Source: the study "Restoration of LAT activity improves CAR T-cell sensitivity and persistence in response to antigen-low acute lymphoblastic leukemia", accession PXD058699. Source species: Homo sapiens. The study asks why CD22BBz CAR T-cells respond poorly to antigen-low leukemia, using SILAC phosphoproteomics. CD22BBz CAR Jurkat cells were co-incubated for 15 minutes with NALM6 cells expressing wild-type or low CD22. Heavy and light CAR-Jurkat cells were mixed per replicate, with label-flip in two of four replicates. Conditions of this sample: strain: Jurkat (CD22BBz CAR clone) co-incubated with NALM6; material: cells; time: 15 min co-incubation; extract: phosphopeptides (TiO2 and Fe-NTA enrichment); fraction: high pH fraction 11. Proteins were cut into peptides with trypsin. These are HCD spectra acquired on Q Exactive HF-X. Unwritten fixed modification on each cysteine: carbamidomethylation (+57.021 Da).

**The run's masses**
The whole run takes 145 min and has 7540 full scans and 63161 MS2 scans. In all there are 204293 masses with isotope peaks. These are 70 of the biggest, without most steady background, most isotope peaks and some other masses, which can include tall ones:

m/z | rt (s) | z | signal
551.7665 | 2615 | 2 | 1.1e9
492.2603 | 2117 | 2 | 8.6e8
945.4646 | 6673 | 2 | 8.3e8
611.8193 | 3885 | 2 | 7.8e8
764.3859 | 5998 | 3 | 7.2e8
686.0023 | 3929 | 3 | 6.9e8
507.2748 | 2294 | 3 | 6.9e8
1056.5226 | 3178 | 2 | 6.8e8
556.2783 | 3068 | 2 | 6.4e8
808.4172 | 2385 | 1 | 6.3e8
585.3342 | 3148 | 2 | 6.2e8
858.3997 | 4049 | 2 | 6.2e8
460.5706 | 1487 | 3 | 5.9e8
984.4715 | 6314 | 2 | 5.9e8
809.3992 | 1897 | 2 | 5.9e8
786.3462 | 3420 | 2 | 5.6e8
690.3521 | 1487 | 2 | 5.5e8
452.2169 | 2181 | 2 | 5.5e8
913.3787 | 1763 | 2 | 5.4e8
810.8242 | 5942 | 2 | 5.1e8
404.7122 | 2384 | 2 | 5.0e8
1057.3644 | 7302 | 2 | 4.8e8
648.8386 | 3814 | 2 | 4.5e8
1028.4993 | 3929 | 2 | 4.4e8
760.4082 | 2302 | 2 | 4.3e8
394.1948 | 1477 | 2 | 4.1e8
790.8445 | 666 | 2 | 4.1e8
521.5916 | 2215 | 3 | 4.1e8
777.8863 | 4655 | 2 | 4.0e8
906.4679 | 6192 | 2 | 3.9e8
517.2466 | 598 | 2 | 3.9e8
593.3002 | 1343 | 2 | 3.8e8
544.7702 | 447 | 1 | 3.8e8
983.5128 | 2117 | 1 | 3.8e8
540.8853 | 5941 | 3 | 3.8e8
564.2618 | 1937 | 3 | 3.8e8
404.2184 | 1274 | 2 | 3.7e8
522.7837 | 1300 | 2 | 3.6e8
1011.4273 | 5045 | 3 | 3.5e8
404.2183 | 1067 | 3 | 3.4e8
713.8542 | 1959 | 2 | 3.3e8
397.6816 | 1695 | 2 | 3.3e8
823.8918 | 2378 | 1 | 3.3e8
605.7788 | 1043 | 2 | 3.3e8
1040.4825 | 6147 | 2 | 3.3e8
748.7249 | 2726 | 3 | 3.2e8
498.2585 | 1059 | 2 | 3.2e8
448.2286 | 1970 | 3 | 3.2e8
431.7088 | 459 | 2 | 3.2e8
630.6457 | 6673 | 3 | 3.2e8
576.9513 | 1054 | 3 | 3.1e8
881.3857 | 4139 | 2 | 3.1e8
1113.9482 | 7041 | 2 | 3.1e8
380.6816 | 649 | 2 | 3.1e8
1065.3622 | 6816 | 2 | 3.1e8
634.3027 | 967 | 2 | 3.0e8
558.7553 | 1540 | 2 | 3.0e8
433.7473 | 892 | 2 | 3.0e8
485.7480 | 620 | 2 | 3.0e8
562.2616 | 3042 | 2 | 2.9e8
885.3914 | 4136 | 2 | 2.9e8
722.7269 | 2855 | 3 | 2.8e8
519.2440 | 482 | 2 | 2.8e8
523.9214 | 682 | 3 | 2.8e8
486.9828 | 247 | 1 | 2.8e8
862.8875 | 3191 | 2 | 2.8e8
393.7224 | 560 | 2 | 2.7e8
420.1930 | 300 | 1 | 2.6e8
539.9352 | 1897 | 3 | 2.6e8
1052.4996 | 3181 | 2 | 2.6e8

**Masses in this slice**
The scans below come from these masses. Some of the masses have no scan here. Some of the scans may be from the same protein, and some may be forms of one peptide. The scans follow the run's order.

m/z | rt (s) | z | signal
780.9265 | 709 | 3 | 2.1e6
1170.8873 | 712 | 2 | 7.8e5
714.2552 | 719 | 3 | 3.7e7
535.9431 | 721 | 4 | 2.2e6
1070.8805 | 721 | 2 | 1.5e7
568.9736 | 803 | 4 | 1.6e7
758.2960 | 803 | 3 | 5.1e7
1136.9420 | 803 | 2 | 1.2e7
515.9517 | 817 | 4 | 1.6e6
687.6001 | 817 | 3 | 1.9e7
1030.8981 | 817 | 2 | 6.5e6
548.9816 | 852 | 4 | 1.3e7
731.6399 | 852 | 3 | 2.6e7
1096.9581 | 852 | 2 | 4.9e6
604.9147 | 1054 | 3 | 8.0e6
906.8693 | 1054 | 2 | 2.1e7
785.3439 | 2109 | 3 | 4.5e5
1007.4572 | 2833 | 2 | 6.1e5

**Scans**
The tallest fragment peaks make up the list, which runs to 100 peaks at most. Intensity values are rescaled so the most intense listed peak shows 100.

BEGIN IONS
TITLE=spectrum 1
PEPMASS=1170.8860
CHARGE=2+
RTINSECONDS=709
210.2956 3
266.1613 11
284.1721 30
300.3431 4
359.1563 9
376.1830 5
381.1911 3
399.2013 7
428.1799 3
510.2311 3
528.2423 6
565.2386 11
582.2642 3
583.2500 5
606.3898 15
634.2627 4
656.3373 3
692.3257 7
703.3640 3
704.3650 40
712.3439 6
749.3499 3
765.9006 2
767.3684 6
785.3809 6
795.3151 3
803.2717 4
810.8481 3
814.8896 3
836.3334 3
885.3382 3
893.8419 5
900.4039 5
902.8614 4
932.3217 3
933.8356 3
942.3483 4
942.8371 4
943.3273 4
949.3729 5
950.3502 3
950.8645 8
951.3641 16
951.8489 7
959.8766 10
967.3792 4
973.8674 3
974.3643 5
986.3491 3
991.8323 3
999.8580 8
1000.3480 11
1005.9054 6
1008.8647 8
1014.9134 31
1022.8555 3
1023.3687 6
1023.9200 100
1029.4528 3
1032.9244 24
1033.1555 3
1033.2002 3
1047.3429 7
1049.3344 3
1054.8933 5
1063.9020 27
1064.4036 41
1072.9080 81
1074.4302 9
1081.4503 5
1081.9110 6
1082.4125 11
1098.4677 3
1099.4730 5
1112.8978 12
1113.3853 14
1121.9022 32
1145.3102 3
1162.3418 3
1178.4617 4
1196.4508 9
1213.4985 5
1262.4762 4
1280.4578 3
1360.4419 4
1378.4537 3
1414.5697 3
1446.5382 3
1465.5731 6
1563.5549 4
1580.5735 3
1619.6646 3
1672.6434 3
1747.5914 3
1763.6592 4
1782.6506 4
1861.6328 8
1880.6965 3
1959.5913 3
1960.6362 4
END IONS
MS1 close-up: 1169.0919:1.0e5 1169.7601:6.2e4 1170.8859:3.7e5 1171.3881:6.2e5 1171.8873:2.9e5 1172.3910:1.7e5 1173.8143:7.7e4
Possible sequences:
- KDDS(+79.97)HS(+79.97)AEDS(+79.97)EDEKEDHK, highly likely
Interpreted peaks: 1121.9022 [prec-H3PO4^2]; 284.1721 [y2]; 565.2386 [b5-H3PO4]; 266.1613 [y2-H2O]; 359.1563 [b3]; 1196.4508 [y9]; 1047.3429 [b9-H3PO4]; 399.2013 [y3]; 785.3809 [y6]; 767.3684 [y6-H2O]; 528.2423 [y4]; 1213.4985 [y10-H3PO4]; 900.4039 [y7]; 803.2717 [b7-H3PO4]; 1098.4677 [y9-H3PO4]; 510.2311 [y4-H2O]; 1029.4528 [y8]; 1580.5735 [y13-H3PO4]; 932.3217 [b8-H3PO4]; 656.3373 [y5]; 428.1799 [b4-H3PO4]; 381.1911 [y3-H2O]; 1145.3102 [b9]

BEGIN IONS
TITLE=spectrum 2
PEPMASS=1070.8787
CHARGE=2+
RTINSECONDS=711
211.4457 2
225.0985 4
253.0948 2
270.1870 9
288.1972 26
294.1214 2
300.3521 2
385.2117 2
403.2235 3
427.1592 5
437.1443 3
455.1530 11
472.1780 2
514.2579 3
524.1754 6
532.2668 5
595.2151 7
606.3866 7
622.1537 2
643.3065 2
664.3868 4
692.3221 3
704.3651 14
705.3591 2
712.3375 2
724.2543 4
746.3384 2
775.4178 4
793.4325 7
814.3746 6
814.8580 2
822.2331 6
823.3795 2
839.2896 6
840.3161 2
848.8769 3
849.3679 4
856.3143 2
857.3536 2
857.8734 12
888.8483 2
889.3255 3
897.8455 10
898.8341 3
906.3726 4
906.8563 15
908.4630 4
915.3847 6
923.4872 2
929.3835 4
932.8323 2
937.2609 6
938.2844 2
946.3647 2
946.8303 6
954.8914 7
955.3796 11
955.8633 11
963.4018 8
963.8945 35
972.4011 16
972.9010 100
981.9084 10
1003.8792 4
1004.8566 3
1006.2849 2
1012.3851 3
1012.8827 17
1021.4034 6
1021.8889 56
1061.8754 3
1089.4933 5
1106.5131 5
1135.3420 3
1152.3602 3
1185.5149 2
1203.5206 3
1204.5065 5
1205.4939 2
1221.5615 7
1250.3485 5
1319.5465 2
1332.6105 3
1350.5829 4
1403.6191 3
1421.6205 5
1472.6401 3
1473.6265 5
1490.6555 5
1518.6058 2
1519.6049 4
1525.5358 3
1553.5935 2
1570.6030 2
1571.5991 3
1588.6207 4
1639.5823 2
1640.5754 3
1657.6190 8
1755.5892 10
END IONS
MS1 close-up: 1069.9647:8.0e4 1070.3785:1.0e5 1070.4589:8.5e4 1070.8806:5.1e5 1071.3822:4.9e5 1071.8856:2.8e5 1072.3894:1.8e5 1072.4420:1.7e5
Possible sequences:
- DDSHS(+79.97)AEDS(+79.97)EDEK(+4.03)EDHK(+4.03), highly likely
Interpreted peaks: 1021.8889 [prec-H3PO4^2]; 288.1972 [y2]; 906.8563 [y15-H3PO4^2]; 955.8633 [y15^2]; 455.1530 [b4]; 1755.5892 [b15-H3PO4]; 270.1870 [y2-H2O]; 595.2151 [b6-H3PO4]; 1221.5615 [y10-H3PO4]; 793.4325 [y6]; 524.1754 [b5-H3PO4]; 946.8303 [b16-H3PO4^2]; 822.2331 [b7]; 937.2609 [b8]; 839.2896 [b8-H3PO4]; 1421.6205 [y12-H3PO4]; 427.1592 [a4]; 532.2668 [y4]; 1250.3485 [b11-H3PO4]; 1106.5131 [y9-H3PO4]; 1204.5065 [y9]; 664.3868 [y5]; 724.2543 [b7-H3PO4]; 1350.5829 [y11-H3PO4]; 908.4630 [y7]; 775.4178 [y6-H2O]; 1588.6207 [y13-H3PO4]; 1519.6049 [y12]; 403.2235 [y3]; 1640.5754 [b14-H3PO4]; 1061.8754 [prec-H2O^2]; 437.1443 [b4-H2O]; 514.2579 [y4-H2O]; 1004.8566 [y16-NH3^2]; 1135.3420 [b10-H3PO4]; 385.2117 [y3-H2O]; 1319.5465 [y10]; 1006.2849 [b9-H3PO4]; 622.1537 [b5]

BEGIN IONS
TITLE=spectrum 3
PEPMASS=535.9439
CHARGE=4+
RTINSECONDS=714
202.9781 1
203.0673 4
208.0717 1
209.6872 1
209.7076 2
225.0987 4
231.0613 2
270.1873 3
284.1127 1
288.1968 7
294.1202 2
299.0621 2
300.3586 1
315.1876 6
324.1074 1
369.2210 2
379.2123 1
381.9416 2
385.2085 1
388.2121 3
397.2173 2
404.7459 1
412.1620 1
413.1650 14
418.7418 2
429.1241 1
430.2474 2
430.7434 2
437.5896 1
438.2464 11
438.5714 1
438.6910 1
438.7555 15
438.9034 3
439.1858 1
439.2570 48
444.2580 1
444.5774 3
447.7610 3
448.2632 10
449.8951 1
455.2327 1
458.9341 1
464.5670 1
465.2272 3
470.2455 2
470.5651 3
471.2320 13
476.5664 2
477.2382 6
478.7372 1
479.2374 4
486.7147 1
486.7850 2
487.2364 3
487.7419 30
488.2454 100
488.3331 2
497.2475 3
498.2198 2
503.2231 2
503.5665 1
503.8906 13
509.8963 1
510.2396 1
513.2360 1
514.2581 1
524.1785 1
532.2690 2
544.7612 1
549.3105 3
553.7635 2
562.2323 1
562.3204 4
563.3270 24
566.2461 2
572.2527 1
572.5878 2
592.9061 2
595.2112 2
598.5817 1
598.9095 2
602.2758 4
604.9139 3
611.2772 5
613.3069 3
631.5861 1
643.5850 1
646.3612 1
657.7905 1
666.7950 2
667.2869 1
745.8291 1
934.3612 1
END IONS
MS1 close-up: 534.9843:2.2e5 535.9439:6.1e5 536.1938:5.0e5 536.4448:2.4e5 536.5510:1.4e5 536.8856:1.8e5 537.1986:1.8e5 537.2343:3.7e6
Possible sequences: none found

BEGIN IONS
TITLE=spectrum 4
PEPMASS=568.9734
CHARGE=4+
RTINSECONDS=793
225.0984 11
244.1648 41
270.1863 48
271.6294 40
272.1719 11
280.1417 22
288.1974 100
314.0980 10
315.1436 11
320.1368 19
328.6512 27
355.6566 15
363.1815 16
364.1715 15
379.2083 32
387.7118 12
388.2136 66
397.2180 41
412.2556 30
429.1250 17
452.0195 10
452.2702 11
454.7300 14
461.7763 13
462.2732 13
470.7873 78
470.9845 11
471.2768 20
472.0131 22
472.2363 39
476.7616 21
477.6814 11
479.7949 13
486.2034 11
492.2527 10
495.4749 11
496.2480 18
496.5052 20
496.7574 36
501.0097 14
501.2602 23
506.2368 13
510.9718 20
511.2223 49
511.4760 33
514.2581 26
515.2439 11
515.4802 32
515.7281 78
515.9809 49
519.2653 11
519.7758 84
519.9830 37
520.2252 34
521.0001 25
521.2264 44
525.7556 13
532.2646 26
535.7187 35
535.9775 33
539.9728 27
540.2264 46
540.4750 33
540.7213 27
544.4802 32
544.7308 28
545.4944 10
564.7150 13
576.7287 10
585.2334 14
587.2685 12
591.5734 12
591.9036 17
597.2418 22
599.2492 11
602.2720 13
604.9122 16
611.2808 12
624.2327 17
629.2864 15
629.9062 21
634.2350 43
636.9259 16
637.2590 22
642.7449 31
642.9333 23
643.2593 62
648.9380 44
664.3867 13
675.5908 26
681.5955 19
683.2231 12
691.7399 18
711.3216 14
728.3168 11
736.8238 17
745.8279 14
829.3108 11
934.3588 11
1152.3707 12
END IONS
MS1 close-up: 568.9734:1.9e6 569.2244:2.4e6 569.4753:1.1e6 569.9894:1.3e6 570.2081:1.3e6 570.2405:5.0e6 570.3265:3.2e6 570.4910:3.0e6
Compared with scan 2, this peptide measures about 132.12 Da heavier. Recurring here: that scan's y2, y4 and y5. Moved by the same mass: scan 2's b4 to 587.2685 (b5 here).
Possible sequences:
- K(+4.03)DDSHS(+79.97)AEDS(+79.97)EDEK(+4.03)EDHK(+4.03), highly likely
- K(+4.03)DDS(+79.97)HSAEDS(+79.97)EDEK(+4.03)EDHK(+4.03), less likely
The site of the modification is ambiguous.
Interpreted peaks, taking the likeliest candidate: 288.1974 [y2]; 388.2136 [y6-H2O^2]; 270.1863 [y2-H2O]; 634.2350 [b11-H3PO4^2]; 397.2180 [y6^2]; 544.4802 [prec-H3PO4^4]; 544.7308 [prec-H3PO4^4 isotope]; 328.6512 [b6-H3PO4^2]; 532.2646 [y4]; 514.2581 [y4-H2O]; 691.7399 [b12-H3PO4^2]; 624.2327 [b15^3]; 363.1815 [b3]; 364.1715 [b7-H3PO4^2]; 711.3216 [y12-H3PO4^2]; 454.7300 [y7^2]; 664.3867 [y5]; 506.2368 [internal EDEK(+4.03)]; 564.7150 [prec-NH3^4]; 587.2685 [b5]; 611.2808 [y10-H3PO4^2]; 683.2231 [b11^2]; 515.2439 [y4-NH3]; 477.6814 [b8^2]; 486.2034 [b9-H3PO4^2]

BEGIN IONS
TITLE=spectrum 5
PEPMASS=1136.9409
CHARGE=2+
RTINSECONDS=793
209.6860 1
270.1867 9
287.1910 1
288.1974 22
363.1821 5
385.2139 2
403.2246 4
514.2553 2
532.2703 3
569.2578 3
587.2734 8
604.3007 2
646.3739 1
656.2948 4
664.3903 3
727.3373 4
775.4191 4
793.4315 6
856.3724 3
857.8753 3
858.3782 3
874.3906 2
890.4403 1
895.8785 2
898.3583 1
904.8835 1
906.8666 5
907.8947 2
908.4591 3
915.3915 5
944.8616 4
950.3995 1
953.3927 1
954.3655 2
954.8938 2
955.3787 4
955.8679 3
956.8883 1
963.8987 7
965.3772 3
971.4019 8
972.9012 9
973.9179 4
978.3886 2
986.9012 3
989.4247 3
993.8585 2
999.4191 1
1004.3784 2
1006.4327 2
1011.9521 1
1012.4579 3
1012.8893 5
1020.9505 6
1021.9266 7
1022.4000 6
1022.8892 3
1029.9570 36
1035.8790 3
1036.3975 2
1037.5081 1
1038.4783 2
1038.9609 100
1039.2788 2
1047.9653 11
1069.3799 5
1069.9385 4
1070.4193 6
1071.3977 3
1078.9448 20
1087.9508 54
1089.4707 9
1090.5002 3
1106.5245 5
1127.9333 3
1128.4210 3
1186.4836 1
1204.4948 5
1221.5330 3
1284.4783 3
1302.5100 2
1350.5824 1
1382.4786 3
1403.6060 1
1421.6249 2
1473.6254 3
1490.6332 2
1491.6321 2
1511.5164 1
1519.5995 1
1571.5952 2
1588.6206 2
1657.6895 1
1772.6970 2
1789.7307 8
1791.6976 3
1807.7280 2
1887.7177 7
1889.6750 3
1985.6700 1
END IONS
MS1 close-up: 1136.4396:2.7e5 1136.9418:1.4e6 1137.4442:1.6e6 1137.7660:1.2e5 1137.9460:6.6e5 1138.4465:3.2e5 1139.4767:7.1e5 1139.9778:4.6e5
Same neutral mass as scan 4, at another charge and at about the same time. Recurring here: scan 4's b3, b5, y2, y4 and y5.
Possible sequences:
- K(+4.03)DDSHS(+79.97)AEDS(+79.97)EDEK(+4.03)EDHK(+4.03), almost certain
Interpreted peaks: 1087.9508 [prec-H3PO4^2]; 288.1974 [y2]; 270.1867 [y2-H2O]; 587.2734 [b5]; 971.4019 [b9-H3PO4]; 1887.7177 [b16-H3PO4]; 793.4315 [y6]; 1069.3799 [b9]; 1012.8893 [b17-H3PO4^2]; 1204.4948 [y9]; 1106.5245 [y9-H3PO4]; 363.1821 [b3]; 906.8666 [y15-H3PO4^2]; 656.2948 [b6-H3PO4]; 775.4191 [y6-H2O]; 403.2246 [y3]; 727.3373 [b7-H3PO4]; 1128.4210 [prec-NH3^2]; 1382.4786 [b12-H3PO4]; 908.4591 [y7]; 955.8679 [y15^2]; 664.3903 [y5]; 856.3724 [b8-H3PO4]; 569.2578 [b5-H2O]; 1221.5330 [y10-H3PO4]; 532.2703 [y4]; 1127.9333 [prec-H2O^2]; 954.3655 [b8]; 1421.6249 [y12-H3PO4]; 514.2553 [y4-H2O]; 1302.5100 [y10-NH3]; 385.2139 [y3-H2O]; 1588.6206 [y13-H3PO4]; 1772.6970 [b15-H3PO4]; 1350.5824 [y11-H3PO4]; 1519.5995 [y12]; 1186.4836 [y9-H2O]; 1511.5164 [b13-H3PO4]; 890.4403 [y7-H2O]; 1037.5081 [y8]; 1985.6700 [b16]; 646.3739 [y5-H2O]

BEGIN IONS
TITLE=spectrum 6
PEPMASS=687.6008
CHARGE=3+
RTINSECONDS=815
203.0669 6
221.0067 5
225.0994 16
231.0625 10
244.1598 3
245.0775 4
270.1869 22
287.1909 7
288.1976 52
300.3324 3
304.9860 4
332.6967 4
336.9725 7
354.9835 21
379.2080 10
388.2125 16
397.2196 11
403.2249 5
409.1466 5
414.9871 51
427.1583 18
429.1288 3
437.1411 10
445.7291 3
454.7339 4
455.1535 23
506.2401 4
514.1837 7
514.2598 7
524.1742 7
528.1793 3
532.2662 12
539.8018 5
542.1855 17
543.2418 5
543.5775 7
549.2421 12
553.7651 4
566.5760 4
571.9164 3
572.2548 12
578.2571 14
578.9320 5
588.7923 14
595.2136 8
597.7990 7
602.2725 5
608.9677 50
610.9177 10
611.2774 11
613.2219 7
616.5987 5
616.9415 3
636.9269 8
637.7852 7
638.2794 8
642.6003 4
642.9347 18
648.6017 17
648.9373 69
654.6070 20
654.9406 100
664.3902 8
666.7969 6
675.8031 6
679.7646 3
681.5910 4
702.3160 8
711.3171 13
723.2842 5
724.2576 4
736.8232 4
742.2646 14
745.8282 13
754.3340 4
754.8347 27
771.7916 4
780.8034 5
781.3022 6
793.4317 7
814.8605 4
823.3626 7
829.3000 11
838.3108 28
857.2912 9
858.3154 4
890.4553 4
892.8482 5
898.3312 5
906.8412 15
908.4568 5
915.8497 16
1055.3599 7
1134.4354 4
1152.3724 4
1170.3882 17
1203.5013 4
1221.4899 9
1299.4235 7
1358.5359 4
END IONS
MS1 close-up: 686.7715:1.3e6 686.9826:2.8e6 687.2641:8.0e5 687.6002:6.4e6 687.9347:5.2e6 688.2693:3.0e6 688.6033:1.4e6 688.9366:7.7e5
Against scan 2, this peptide measures about 79.96 Da lighter. Shared peaks include that scan's b4, y2, y3, y4, y5, y6 and y7. Shifted by that mass: scan 2's b5 to 542.1855, b7 to 742.2646, b8 to 857.2912.
Possible sequences:
- DDSHSAEDS(+79.97)EDEK(+4.03)EDHK(+4.03), almost certain
Interpreted peaks: 654.9406 [prec-H3PO4^3]; 288.1976 [y2]; 838.3108 [b15-H3PO4^2]; 754.8347 [y13-H3PO4^2]; 455.1535 [b4]; 270.1869 [y2-H2O]; 427.1583 [a4]; 1170.3882 [b11-H3PO4]; 542.1855 [b5]; 388.2125 [y6-H2O^2]; 225.0994 [internal SH]; 906.8412 [b16-H3PO4^2]; 742.2646 [b7]; 711.3171 [y12-H3PO4^2]; 532.2662 [y4]; 829.3000 [a8]; 397.2196 [y6^2]; 611.2774 [y10-H3PO4^2]; 437.1411 [b4-H2O]; 231.0625 [b2]; 610.9177 [y15^3]; 857.2912 [b8]; 595.2136 [b6-H2O]; 664.3902 [y5]; 613.2219 [b6]; 1299.4235 [b12-H3PO4]; 514.2598 [y4-H2O]; 1055.3599 [b10-H3PO4]; 524.1742 [b5-H2O]; 793.4317 [y6]; 823.3626 [y14-H3PO4^2]; 781.3022 [b14-H3PO4^2 isotope]; 203.0669 [a2]; 675.8031 [y11-H3PO4^2]; 908.4568 [y7]; 780.8034 [b14-H3PO4^2]; 403.2249 [y3]; 506.2401 [internal EDEK(+4.03)]; 890.4553 [y7-H2O]; 245.0775 [internal ED]; 454.7339 [y7^2]; 332.6967 [y5^2]; 724.2576 [b7-H2O]; 681.5910 [prec-H2O^3]; 553.7651 [y9-H3PO4^2]; 528.1793 [b10-H3PO4^2]; 445.7291 [y7-H2O^2]

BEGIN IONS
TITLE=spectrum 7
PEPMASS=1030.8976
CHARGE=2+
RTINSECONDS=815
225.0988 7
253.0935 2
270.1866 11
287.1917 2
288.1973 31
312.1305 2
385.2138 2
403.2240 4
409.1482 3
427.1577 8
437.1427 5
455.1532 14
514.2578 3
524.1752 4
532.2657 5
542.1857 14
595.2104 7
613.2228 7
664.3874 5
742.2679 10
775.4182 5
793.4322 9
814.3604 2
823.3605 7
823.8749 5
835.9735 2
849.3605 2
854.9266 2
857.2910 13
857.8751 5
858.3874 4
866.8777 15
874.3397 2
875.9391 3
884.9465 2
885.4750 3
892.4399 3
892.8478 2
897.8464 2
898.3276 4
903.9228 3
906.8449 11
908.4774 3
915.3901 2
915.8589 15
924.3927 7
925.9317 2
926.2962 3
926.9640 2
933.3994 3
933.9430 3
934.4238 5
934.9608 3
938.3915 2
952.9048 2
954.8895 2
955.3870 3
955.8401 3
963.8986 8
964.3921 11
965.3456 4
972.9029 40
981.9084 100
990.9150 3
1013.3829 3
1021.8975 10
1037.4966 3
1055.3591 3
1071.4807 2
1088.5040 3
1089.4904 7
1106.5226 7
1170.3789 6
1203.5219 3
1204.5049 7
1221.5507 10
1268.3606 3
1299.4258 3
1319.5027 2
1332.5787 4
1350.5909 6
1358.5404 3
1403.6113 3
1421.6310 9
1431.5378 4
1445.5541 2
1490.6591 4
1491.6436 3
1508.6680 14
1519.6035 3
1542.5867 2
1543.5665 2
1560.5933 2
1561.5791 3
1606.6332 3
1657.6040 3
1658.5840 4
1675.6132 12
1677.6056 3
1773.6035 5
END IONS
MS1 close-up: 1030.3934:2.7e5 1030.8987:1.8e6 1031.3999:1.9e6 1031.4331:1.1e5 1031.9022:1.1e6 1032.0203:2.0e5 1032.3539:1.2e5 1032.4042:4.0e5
The same neutral mass as scan 6, at another charge and at about the same time. Shared peaks include scan 6's b6, b7, b8, y2, y3, y4, y5 and y6.
Possible sequences:
- DDSHSAEDS(+79.97)EDEK(+4.03)EDHK(+4.03), almost certain
Interpreted peaks: 981.9084 [prec-H3PO4^2]; 288.1973 [y2]; 915.8589 [y15^2]; 866.8777 [y15-H3PO4^2]; 455.1532 [b4]; 542.1857 [b5]; 1508.6680 [y13-H3PO4]; 857.2910 [b8]; 1675.6132 [b15-H3PO4]; 270.1866 [y2-H2O]; 906.8449 [b16-H3PO4^2]; 964.3921 [y16-H2O^2]; 1021.8975 [prec-H2O^2]; 1221.5507 [y10-H3PO4]; 742.2679 [b7]; 1421.6310 [y12-H3PO4]; 793.4322 [y6]; 427.1577 [a4]; 225.0988 [internal SH]; 823.3605 [y14-H3PO4^2]; 613.2228 [b6]; 924.3927 [y16-H3PO4^2]; 1106.5226 [y9-H3PO4]; 1204.5049 [y9]; 595.2104 [b6-H2O]; 1350.5909 [y11-H3PO4]; 1170.3789 [b11-H3PO4]; 437.1427 [b4-H2O]; 664.3874 [y5]; 775.4182 [y6-H2O]; 532.2657 [y4]; 1773.6035 [b15]; 403.2240 [y3]; 524.1752 [b5-H2O]; 1658.5840 [b14]; 1431.5378 [b13-H3PO4]; 1606.6332 [y13]; 955.8401 [b16^2]; 1055.3591 [b10-H3PO4]; 1299.4258 [b12-H3PO4]; 1268.3606 [b11]; 1037.4966 [y8]; 514.2578 [y4-H2O]; 1519.6035 [y12]; 1560.5933 [b14-H3PO4]; 385.2138 [y3-H2O]; 253.0935 [internal DH]; 312.1305 [internal SHS]

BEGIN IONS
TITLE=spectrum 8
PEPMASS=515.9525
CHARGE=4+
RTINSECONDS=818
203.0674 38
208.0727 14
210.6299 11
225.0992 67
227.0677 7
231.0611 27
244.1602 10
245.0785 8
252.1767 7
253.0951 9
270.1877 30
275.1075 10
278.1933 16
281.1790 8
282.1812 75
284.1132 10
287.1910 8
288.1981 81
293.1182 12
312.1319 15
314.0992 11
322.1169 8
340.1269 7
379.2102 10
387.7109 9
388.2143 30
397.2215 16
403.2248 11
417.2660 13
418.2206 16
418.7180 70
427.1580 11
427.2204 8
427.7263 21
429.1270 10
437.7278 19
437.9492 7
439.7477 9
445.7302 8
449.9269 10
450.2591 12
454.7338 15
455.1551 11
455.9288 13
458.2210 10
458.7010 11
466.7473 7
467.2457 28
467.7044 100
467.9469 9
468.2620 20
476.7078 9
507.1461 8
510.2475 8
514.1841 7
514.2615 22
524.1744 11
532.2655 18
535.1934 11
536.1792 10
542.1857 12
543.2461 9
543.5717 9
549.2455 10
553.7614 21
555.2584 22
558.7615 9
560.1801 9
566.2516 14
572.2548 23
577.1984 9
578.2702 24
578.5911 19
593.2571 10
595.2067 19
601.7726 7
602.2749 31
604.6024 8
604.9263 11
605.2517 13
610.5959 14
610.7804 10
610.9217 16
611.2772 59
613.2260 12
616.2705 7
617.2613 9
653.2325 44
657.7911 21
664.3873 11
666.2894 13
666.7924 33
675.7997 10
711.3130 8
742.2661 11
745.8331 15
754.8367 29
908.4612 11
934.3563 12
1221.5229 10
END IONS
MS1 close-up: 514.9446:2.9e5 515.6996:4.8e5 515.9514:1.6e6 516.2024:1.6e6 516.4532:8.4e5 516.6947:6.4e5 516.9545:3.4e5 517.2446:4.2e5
The same neutral mass as scan 7, at another charge and at about the same time. The peaks in common include scan 7's b4, b5, b6, b7, y2, y3, y4 and y5.
Possible sequences:
- DDSHSAEDS(+79.97)EDEK(+4.03)EDHK(+4.03), almost certain
Interpreted peaks: 288.1981 [y2]; 611.2772 [y10-H3PO4^2]; 203.0674 [a2]; 270.1877 [y2-H2O]; 388.2143 [y6-H2O^2]; 754.8367 [y13-H3PO4^2]; 231.0611 [b2]; 514.2615 [y4-H2O]; 553.7614 [y9-H3PO4^2]; 595.2067 [b6-H2O]; 532.2655 [y4]; 397.2215 [y6^2]; 610.9217 [y15^3]; 312.1319 [internal SHS]; 454.7338 [y7^2]; 613.2260 [b6]; 542.1857 [b5]; 455.1551 [b4]; 742.2661 [b7]; 403.2248 [y3]; 524.1744 [b5-H2O]; 427.1580 [a4]; 664.3873 [y5]; 908.4612 [y7]; 675.7997 [y11-H3PO4^2]; 711.3130 [y12-H3PO4^2]; 510.2475 [y8-H2O^2]; 322.1169 [internal DSH-H2O]; 445.7302 [y7-H2O^2]; 340.1269 [internal DSH]

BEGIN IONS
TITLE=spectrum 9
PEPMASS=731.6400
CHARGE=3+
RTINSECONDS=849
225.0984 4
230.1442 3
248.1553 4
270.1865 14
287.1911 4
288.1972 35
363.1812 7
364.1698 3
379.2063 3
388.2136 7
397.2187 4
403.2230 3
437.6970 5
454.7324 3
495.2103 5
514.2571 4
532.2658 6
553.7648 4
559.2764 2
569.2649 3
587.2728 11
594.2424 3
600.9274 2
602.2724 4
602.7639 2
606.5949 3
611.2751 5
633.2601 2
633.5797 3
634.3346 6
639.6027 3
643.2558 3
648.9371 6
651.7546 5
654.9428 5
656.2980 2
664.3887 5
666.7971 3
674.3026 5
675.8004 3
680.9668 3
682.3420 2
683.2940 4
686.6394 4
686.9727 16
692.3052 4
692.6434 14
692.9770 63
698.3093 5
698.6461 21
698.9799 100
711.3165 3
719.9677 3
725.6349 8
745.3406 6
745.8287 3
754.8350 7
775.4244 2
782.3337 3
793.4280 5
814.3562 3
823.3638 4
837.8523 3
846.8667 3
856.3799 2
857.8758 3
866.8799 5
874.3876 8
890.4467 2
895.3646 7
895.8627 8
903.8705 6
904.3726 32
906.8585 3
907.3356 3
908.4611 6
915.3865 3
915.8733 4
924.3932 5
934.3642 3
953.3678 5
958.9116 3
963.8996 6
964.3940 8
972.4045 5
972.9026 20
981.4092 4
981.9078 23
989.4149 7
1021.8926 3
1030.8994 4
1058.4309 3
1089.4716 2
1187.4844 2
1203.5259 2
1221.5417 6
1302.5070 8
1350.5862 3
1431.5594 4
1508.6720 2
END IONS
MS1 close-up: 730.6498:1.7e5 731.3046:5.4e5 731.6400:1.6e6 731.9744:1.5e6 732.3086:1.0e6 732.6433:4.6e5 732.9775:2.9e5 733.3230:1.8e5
Against scan 4, the neutral mass is about 79.97 Da lighter. Shared peaks include that scan's b3, b5, y2, y4, y5, y6^2 and y7^2. Shifted by that mass, divided by the ion's charge: that scan's b8^2 to 437.6970.
Possible sequences:
- K(+4.03)DDSHSAEDS(+79.97)EDEK(+4.03)EDHK(+4.03), almost certain
Interpreted peaks: 698.9799 [prec-H3PO4^3]; 288.1972 [y2]; 904.3726 [b16-H3PO4^2]; 981.9078 [y17-H3PO4^2]; 972.9026 [b17-H3PO4^2]; 270.1865 [y2-H2O]; 587.2728 [b5]; 725.6349 [prec-H2O^3]; 874.3876 [b8]; 1302.5070 [b12-H3PO4]; 754.8350 [y13-H3PO4^2]; 989.4149 [b9]; 388.2136 [y6-H2O^2]; 363.1812 [b3]; 532.2658 [y4]; 1221.5417 [y10-H3PO4]; 745.3406 [b7]; 908.4611 [y7]; 793.4280 [y6]; 611.2751 [y10-H3PO4^2]; 866.8799 [y15-H3PO4^2]; 651.7546 [b12-H3PO4^2]; 437.6970 [b8^2]; 924.3932 [y16-H3PO4^2]; 664.3887 [y5]; 953.3678 [b16^2]; 495.2103 [b9^2]; 674.3026 [b6]; 915.8733 [y15^2]; 823.3638 [y14-H3PO4^2]; 1030.8994 [y17^2]; 1431.5594 [b13-H3PO4]; 514.2571 [y4-H2O]; 553.7648 [y9-H3PO4^2]; 225.0984 [internal SH]; 248.1553 [b2]; 397.2187 [y6^2]; 403.2230 [y3]; 711.3165 [y12-H3PO4^2]; 594.2424 [b11-H3PO4^2]; 675.8004 [y11-H3PO4^2]; 454.7324 [y7^2]; 846.8667 [b15-H3PO4^2]; 569.2649 [b5-H2O]; 1021.8926 [b17^2]; 1350.5862 [y11-H3PO4]; 230.1442 [b2-H2O]; 364.1698 [b7-H2O^2]; 906.8585 [y15-H2O^2]; 782.3337 [b14-H3PO4^2]; 1058.4309 [b10-H3PO4]; 1187.4844 [b11-H3PO4]; 559.2764 [a5]; 856.3799 [b8-H2O]; 1508.6720 [y13-H3PO4]; 775.4244 [y6-H2O]; 656.2980 [b6-H2O]; 890.4467 [y7-H2O]

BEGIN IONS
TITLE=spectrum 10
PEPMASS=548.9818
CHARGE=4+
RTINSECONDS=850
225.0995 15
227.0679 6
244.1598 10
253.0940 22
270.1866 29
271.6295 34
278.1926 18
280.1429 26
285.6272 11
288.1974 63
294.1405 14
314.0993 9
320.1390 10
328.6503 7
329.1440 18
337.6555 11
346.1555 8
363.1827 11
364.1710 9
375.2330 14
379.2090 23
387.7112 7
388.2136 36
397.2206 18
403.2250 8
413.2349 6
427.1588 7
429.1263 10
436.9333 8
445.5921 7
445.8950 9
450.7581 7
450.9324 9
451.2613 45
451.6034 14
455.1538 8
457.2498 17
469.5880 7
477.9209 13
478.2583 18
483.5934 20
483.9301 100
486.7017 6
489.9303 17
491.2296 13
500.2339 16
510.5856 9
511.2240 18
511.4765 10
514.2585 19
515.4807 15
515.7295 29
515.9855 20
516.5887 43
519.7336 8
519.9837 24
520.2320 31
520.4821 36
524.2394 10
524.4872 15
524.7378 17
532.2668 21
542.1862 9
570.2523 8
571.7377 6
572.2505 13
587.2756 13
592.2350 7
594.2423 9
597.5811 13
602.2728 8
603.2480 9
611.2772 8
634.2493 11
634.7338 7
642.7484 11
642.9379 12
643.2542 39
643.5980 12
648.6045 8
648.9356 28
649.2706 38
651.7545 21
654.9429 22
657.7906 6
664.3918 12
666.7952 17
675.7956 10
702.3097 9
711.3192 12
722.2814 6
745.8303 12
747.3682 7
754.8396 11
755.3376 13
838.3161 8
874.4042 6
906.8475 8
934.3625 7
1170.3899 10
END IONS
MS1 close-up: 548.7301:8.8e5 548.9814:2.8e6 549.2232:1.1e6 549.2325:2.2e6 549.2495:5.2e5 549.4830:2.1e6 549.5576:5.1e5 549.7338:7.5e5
Same neutral mass as scan 9, in a different charge state and at about the same time. Shared peaks include that scan's b3, b5, y2, y3, y4, y5 and y6^2.
Possible sequences:
- K(+4.03)DDSHSAEDS(+79.97)EDEK(+4.03)EDHK(+4.03), highly likely
- K(+4.03)DDSHS(+79.97)AEDSEDEK(+4.03)EDHK(+4.03), less likely
The site of the modification is ambiguous.
Interpreted peaks, taking the likeliest candidate: 288.1974 [y2]; 388.2136 [y6-H2O^2]; 270.1866 [y2-H2O]; 651.7545 [b12-H3PO4^2]; 532.2668 [y4]; 514.2585 [y4-H2O]; 329.1440 [b6-NH3^2]; 397.2206 [y6^2]; 524.7378 [prec-H3PO4^4 isotope]; 524.4872 [prec-H3PO4^4]; 294.1405 [b5^2]; 755.3376 [y13-H3PO4^2 isotope]; 587.2756 [b5]; 711.3192 [y12-H3PO4^2]; 664.3918 [y5]; 754.8396 [y13-H3PO4^2]; 337.6555 [b6^2]; 363.1827 [b3]; 285.6272 [b5-NH3^2]; 675.7956 [y11-H3PO4^2]; 594.2423 [b11-H3PO4^2]; 364.1710 [b7-H2O^2]; 611.2772 [y10-H3PO4^2]; 570.2523 [b5-NH3]; 403.2250 [y3]; 455.1538 [internal DDSH]; 346.1555 [b3-NH3]; 328.6503 [b6-H2O^2]; 427.1588 [internal DSHS]; 486.7017 [b9-NH3^2]

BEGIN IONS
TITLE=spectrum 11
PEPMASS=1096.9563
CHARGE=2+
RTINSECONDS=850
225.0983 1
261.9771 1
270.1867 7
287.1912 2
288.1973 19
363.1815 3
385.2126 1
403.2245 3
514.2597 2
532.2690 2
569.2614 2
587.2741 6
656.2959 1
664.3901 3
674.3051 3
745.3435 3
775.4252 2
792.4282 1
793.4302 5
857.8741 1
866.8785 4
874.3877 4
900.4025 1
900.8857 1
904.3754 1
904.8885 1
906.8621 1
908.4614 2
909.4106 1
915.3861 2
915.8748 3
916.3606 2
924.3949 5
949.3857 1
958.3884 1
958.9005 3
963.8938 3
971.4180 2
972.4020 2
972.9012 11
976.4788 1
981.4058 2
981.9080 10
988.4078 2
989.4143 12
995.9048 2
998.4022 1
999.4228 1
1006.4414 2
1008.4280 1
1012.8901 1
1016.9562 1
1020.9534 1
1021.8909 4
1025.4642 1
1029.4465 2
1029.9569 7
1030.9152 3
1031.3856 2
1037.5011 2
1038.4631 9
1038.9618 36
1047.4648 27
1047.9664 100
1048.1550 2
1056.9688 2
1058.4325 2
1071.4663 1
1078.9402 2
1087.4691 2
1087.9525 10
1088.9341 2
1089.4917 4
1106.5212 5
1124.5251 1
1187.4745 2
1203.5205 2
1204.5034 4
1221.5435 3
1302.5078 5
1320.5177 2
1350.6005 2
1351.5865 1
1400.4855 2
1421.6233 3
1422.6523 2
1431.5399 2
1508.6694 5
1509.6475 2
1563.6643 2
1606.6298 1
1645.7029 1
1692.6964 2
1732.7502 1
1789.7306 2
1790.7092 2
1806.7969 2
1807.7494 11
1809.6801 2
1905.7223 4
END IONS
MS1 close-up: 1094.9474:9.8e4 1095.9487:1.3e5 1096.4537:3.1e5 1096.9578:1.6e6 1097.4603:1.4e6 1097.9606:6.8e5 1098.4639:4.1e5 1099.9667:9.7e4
The same neutral mass as scan 10, at another charge and at about the same time. The peaks in common include that scan's b3, b5, y2, y3, y4 and y5.
Possible sequences:
- K(+4.03)DDSHSAEDS(+79.97)EDEK(+4.03)EDHK(+4.03), almost certain
Interpreted peaks: 1047.9664 [prec-H3PO4^2]; 288.1973 [y2]; 989.4143 [b9]; 972.9012 [b17-H3PO4^2]; 1807.7494 [b16-H3PO4]; 981.9080 [y17-H3PO4^2]; 1087.9525 [prec-H2O^2]; 270.1867 [y2-H2O]; 587.2741 [b5]; 793.4302 [y6]; 1302.5078 [b12-H3PO4]; 924.3949 [y16-H3PO4^2]; 1508.6694 [y13-H3PO4]; 1106.5212 [y9-H3PO4]; 874.3877 [b8]; 1204.5034 [y9]; 1905.7223 [b16]; 1021.8909 [b17^2]; 866.8785 [y15-H3PO4^2]; 403.2245 [y3]; 745.3435 [b7]; 1221.5435 [y10-H3PO4]; 915.8748 [y15^2]; 1421.6233 [y12-H3PO4]; 664.3901 [y5]; 674.3051 [b6]; 363.1815 [b3]; 532.2690 [y4]; 775.4252 [y6-H2O]; 1400.4855 [b12]; 569.2614 [b5-H2O]; 1431.5399 [b13-H3PO4]; 1350.6005 [y11-H3PO4]; 1187.4745 [b11-H3PO4]; 908.4614 [y7]; 1037.5011 [y8]; 1790.7092 [b15]; 1563.6643 [b14-H3PO4]; 514.2597 [y4-H2O]; 1058.4325 [b10-H3PO4]; 1692.6964 [b15-H3PO4]; 904.3754 [b16-H3PO4^2]; 1606.6298 [y13]; 385.2126 [y3-H2O]; 656.2959 [b6-H2O]; 1012.8901 [b17-H2O^2]; 906.8621 [y15-H2O^2]; 1732.7502 [y15-H3PO4]; 225.0983 [internal SH]

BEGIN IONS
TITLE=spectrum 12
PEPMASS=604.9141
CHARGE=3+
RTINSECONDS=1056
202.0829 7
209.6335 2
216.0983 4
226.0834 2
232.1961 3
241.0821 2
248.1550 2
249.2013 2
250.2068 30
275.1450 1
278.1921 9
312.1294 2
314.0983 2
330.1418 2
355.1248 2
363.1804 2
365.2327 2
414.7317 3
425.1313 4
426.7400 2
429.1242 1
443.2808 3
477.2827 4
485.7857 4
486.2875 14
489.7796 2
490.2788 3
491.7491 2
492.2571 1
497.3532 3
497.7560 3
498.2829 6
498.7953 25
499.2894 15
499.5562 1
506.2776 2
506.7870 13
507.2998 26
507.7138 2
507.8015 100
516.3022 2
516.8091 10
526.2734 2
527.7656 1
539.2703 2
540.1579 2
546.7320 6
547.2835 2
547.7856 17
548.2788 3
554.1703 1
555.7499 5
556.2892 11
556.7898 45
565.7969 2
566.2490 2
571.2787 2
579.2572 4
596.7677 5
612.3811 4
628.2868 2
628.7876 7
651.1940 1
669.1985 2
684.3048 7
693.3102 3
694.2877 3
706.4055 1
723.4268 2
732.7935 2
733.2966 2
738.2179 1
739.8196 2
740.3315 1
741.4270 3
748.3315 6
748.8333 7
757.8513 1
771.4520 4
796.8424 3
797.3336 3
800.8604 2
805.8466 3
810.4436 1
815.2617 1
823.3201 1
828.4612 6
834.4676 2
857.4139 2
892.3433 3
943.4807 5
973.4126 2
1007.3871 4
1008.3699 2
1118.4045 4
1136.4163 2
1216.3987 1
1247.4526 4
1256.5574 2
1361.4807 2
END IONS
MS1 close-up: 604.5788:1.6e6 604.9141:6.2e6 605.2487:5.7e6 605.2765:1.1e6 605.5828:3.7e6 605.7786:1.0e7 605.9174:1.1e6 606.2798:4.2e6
Possible sequences:
- NSQEDS(+79.97)EDSEDK(+4.03)DVK(+4.03), almost certain
Interpreted peaks: 250.2068 [y2]; 202.0829 [b2]; 628.7876 [y11-H3PO4^2]; 828.4612 [y7]; 943.4807 [y8]; 612.3811 [y5]; 497.3532 [y4]; 741.4270 [y6]; 232.1961 [y2-H2O]; 693.3102 [y12-H3PO4^2]; 797.3336 [y13-H2O^2]; 414.7317 [y7^2]; 733.2966 [y12-H2O^2]; 365.2327 [y3]; 312.1294 [b3-H2O]; 571.2787 [y10-H3PO4^2]; 330.1418 [b3]; 800.8604 [y14-H3PO4^2]; 810.4436 [y7-H2O]; 527.7656 [y9-H2O^2]

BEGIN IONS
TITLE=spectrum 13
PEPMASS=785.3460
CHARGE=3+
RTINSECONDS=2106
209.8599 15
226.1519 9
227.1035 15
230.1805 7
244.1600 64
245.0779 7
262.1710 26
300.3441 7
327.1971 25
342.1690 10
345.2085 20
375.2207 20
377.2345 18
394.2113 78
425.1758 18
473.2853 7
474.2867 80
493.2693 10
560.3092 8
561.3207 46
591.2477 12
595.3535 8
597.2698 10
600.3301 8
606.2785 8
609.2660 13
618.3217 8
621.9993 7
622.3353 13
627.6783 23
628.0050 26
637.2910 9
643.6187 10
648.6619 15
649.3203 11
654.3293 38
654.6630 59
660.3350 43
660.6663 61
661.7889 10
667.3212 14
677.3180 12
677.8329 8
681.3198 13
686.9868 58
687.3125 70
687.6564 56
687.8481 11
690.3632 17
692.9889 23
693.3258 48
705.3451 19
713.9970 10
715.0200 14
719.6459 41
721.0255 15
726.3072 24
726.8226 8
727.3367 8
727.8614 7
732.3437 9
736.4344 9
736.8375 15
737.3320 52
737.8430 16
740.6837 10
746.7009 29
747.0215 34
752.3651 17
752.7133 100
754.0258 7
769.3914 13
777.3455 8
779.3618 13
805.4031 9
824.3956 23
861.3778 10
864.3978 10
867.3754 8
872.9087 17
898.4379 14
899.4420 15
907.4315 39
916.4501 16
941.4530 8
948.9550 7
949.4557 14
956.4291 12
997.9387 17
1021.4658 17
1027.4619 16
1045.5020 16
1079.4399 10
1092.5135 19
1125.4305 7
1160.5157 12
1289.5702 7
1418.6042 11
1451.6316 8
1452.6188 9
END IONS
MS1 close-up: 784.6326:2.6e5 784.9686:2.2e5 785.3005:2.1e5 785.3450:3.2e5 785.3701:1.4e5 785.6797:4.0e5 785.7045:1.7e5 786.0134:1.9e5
Possible sequences:
- EK(+4.03)T(+79.97)PS(+79.97)PK(+4.03)EEDEEPESPPEK(+4.03), almost certain
Interpreted peaks: 474.2867 [y4]; 394.2113 [y7^2]; 244.1600 [b2-H2O]; 561.3207 [y5]; 907.4315 [y16-H3PO4^2]; 262.1710 [b2]; 824.3956 [y14^2]; 345.2085 [b3-H3PO4]; 377.2345 [y3]; 425.1758 [b3-H2O]; 690.3632 [y6]; 997.9387 [y17-H3PO4^2]; 1045.5020 [y9]; 916.4501 [y8]; 899.4420 [y8-NH3]; 898.4379 [y8-H2O]; 609.2660 [b5-H3PO4]; 956.4291 [y16^2]; 1160.5157 [y10]; 1418.6042 [y12]; 606.2785 [b10-H3PO4^2]; 1289.5702 [y11]

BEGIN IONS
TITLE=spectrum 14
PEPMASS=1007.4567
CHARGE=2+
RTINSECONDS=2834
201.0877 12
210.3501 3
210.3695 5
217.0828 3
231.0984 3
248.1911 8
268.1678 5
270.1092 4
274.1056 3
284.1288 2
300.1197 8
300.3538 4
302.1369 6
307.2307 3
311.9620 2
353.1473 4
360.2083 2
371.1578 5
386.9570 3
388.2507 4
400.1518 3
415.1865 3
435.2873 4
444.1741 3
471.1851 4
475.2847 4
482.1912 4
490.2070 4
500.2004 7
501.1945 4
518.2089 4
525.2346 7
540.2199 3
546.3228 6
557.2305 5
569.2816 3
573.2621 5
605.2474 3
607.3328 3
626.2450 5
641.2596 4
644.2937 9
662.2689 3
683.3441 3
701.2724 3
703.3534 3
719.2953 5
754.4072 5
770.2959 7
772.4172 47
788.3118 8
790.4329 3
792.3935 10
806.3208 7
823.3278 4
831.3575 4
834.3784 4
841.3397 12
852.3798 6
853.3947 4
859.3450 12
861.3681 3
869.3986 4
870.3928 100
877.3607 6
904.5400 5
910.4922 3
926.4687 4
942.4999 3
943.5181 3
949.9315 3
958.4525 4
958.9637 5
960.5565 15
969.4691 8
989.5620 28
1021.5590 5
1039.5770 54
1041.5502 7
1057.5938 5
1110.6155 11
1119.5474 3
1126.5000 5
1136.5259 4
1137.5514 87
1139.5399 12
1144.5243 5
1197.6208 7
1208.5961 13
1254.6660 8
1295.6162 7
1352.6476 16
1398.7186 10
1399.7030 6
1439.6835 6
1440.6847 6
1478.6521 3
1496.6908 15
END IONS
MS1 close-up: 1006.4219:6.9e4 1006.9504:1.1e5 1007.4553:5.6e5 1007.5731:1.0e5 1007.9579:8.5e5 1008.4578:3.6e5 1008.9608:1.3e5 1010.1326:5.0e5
Possible sequences:
- AETSEGSGSAPAVPEASAS(+79.97)PK(+4.03), almost certain
Interpreted peaks: 870.3928 [y8]; 1137.5514 [y11]; 1039.5770 [y11-H3PO4]; 772.4172 [y8-H3PO4]; 1352.6476 [y14]; 1496.6908 [y16]; 1208.5961 [y12]; 859.3450 [b10-H2O]; 201.0877 [b2]; 1110.6155 [y12-H3PO4]; 1398.7186 [y16-H3PO4]; 644.2937 [y6]; 788.3118 [b9-H2O]; 248.1911 [y2]; 1254.6660 [y14-H3PO4]; 969.4691 [y9]; 1295.6162 [y13]; 806.3208 [b9]; 500.2004 [b5-H2O]; 302.1369 [b3]; 1440.6847 [y15 isotope]; 1439.6835 [y15]; 877.3607 [b10]; 852.3798 [y8-H2O]; 546.3228 [y6-H3PO4]; 371.1578 [b4-H2O]; 573.2621 [y5]; 719.2953 [b8]; 268.1678 [internal PAV]; 1126.5000 [b13-H2O]; 557.2305 [b6-H2O]; 1144.5243 [b13]; 388.2507 [y4-H3PO4]; 518.2089 [b5]; 475.2847 [y5-H3PO4]; 958.4525 [prec-H3PO4^2]; 662.2689 [b7]; 1119.5474 [y11-H2O]; 217.0828 [internal SE]; 274.1056 [internal SEG]; 231.0984 [internal ET]; 569.2816 [y11^2]; 415.1865 [y3]; 701.2724 [b8-H2O]; 284.1288 [b3-H2O]

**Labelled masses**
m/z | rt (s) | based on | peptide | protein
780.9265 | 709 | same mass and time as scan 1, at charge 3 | KDDS(+79.97)HS(+79.97)AEDS(+79.97)EDEKEDHK | NUCKS1
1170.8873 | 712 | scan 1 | KDDS(+79.97)HS(+79.97)AEDS(+79.97)EDEKEDHK | NUCKS1
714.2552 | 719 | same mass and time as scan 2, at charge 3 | DDSHS(+79.97)AEDS(+79.97)EDEK(+4.03)EDHK(+4.03) | NUCKS1
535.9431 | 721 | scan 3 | unassigned | -
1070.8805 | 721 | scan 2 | DDSHS(+79.97)AEDS(+79.97)EDEK(+4.03)EDHK(+4.03) | NUCKS1
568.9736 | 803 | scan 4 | K(+4.03)DDSHS(+79.97)AEDS(+79.97)EDEK(+4.03)EDHK(+4.03) (site uncertain) | NUCKS1
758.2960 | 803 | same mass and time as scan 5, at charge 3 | K(+4.03)DDSHS(+79.97)AEDS(+79.97)EDEK(+4.03)EDHK(+4.03) | NUCKS1
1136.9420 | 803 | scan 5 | K(+4.03)DDSHS(+79.97)AEDS(+79.97)EDEK(+4.03)EDHK(+4.03) | NUCKS1
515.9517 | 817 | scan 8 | DDSHSAEDS(+79.97)EDEK(+4.03)EDHK(+4.03) | NUCKS1
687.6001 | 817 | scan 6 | DDSHSAEDS(+79.97)EDEK(+4.03)EDHK(+4.03) | NUCKS1
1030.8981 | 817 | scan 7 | DDSHSAEDS(+79.97)EDEK(+4.03)EDHK(+4.03) | NUCKS1
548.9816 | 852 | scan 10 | K(+4.03)DDSHSAEDS(+79.97)EDEK(+4.03)EDHK(+4.03) (site uncertain) | NUCKS1
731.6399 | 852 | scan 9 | K(+4.03)DDSHSAEDS(+79.97)EDEK(+4.03)EDHK(+4.03) | NUCKS1
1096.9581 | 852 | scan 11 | K(+4.03)DDSHSAEDS(+79.97)EDEK(+4.03)EDHK(+4.03) | NUCKS1
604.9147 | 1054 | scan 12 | NSQEDS(+79.97)EDSEDK(+4.03)DVK(+4.03) | NUCKS1
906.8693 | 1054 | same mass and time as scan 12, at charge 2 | NSQEDS(+79.97)EDSEDK(+4.03)DVK(+4.03) | NUCKS1
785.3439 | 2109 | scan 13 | EK(+4.03)T(+79.97)PS(+79.97)PK(+4.03)EEDEEPESPPEK(+4.03) | NUCKS1
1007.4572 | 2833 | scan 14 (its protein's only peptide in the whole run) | AETSEGSGSAPAVPEASAS(+79.97)PK(+4.03) | MECP2 (rests on one peptide)

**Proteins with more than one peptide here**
- Scans 1, 2, 4, 5, 6, 7, 8, 9, 10, 11, 12 and 13: 4 peptides of Nuclear ubiquitous casein and cyclin-dependent kinase substrate 1 (NUCKS1, Q9H1E3). These scans cover residues 53-67, 70-87 and 200-218 of its 243 residues.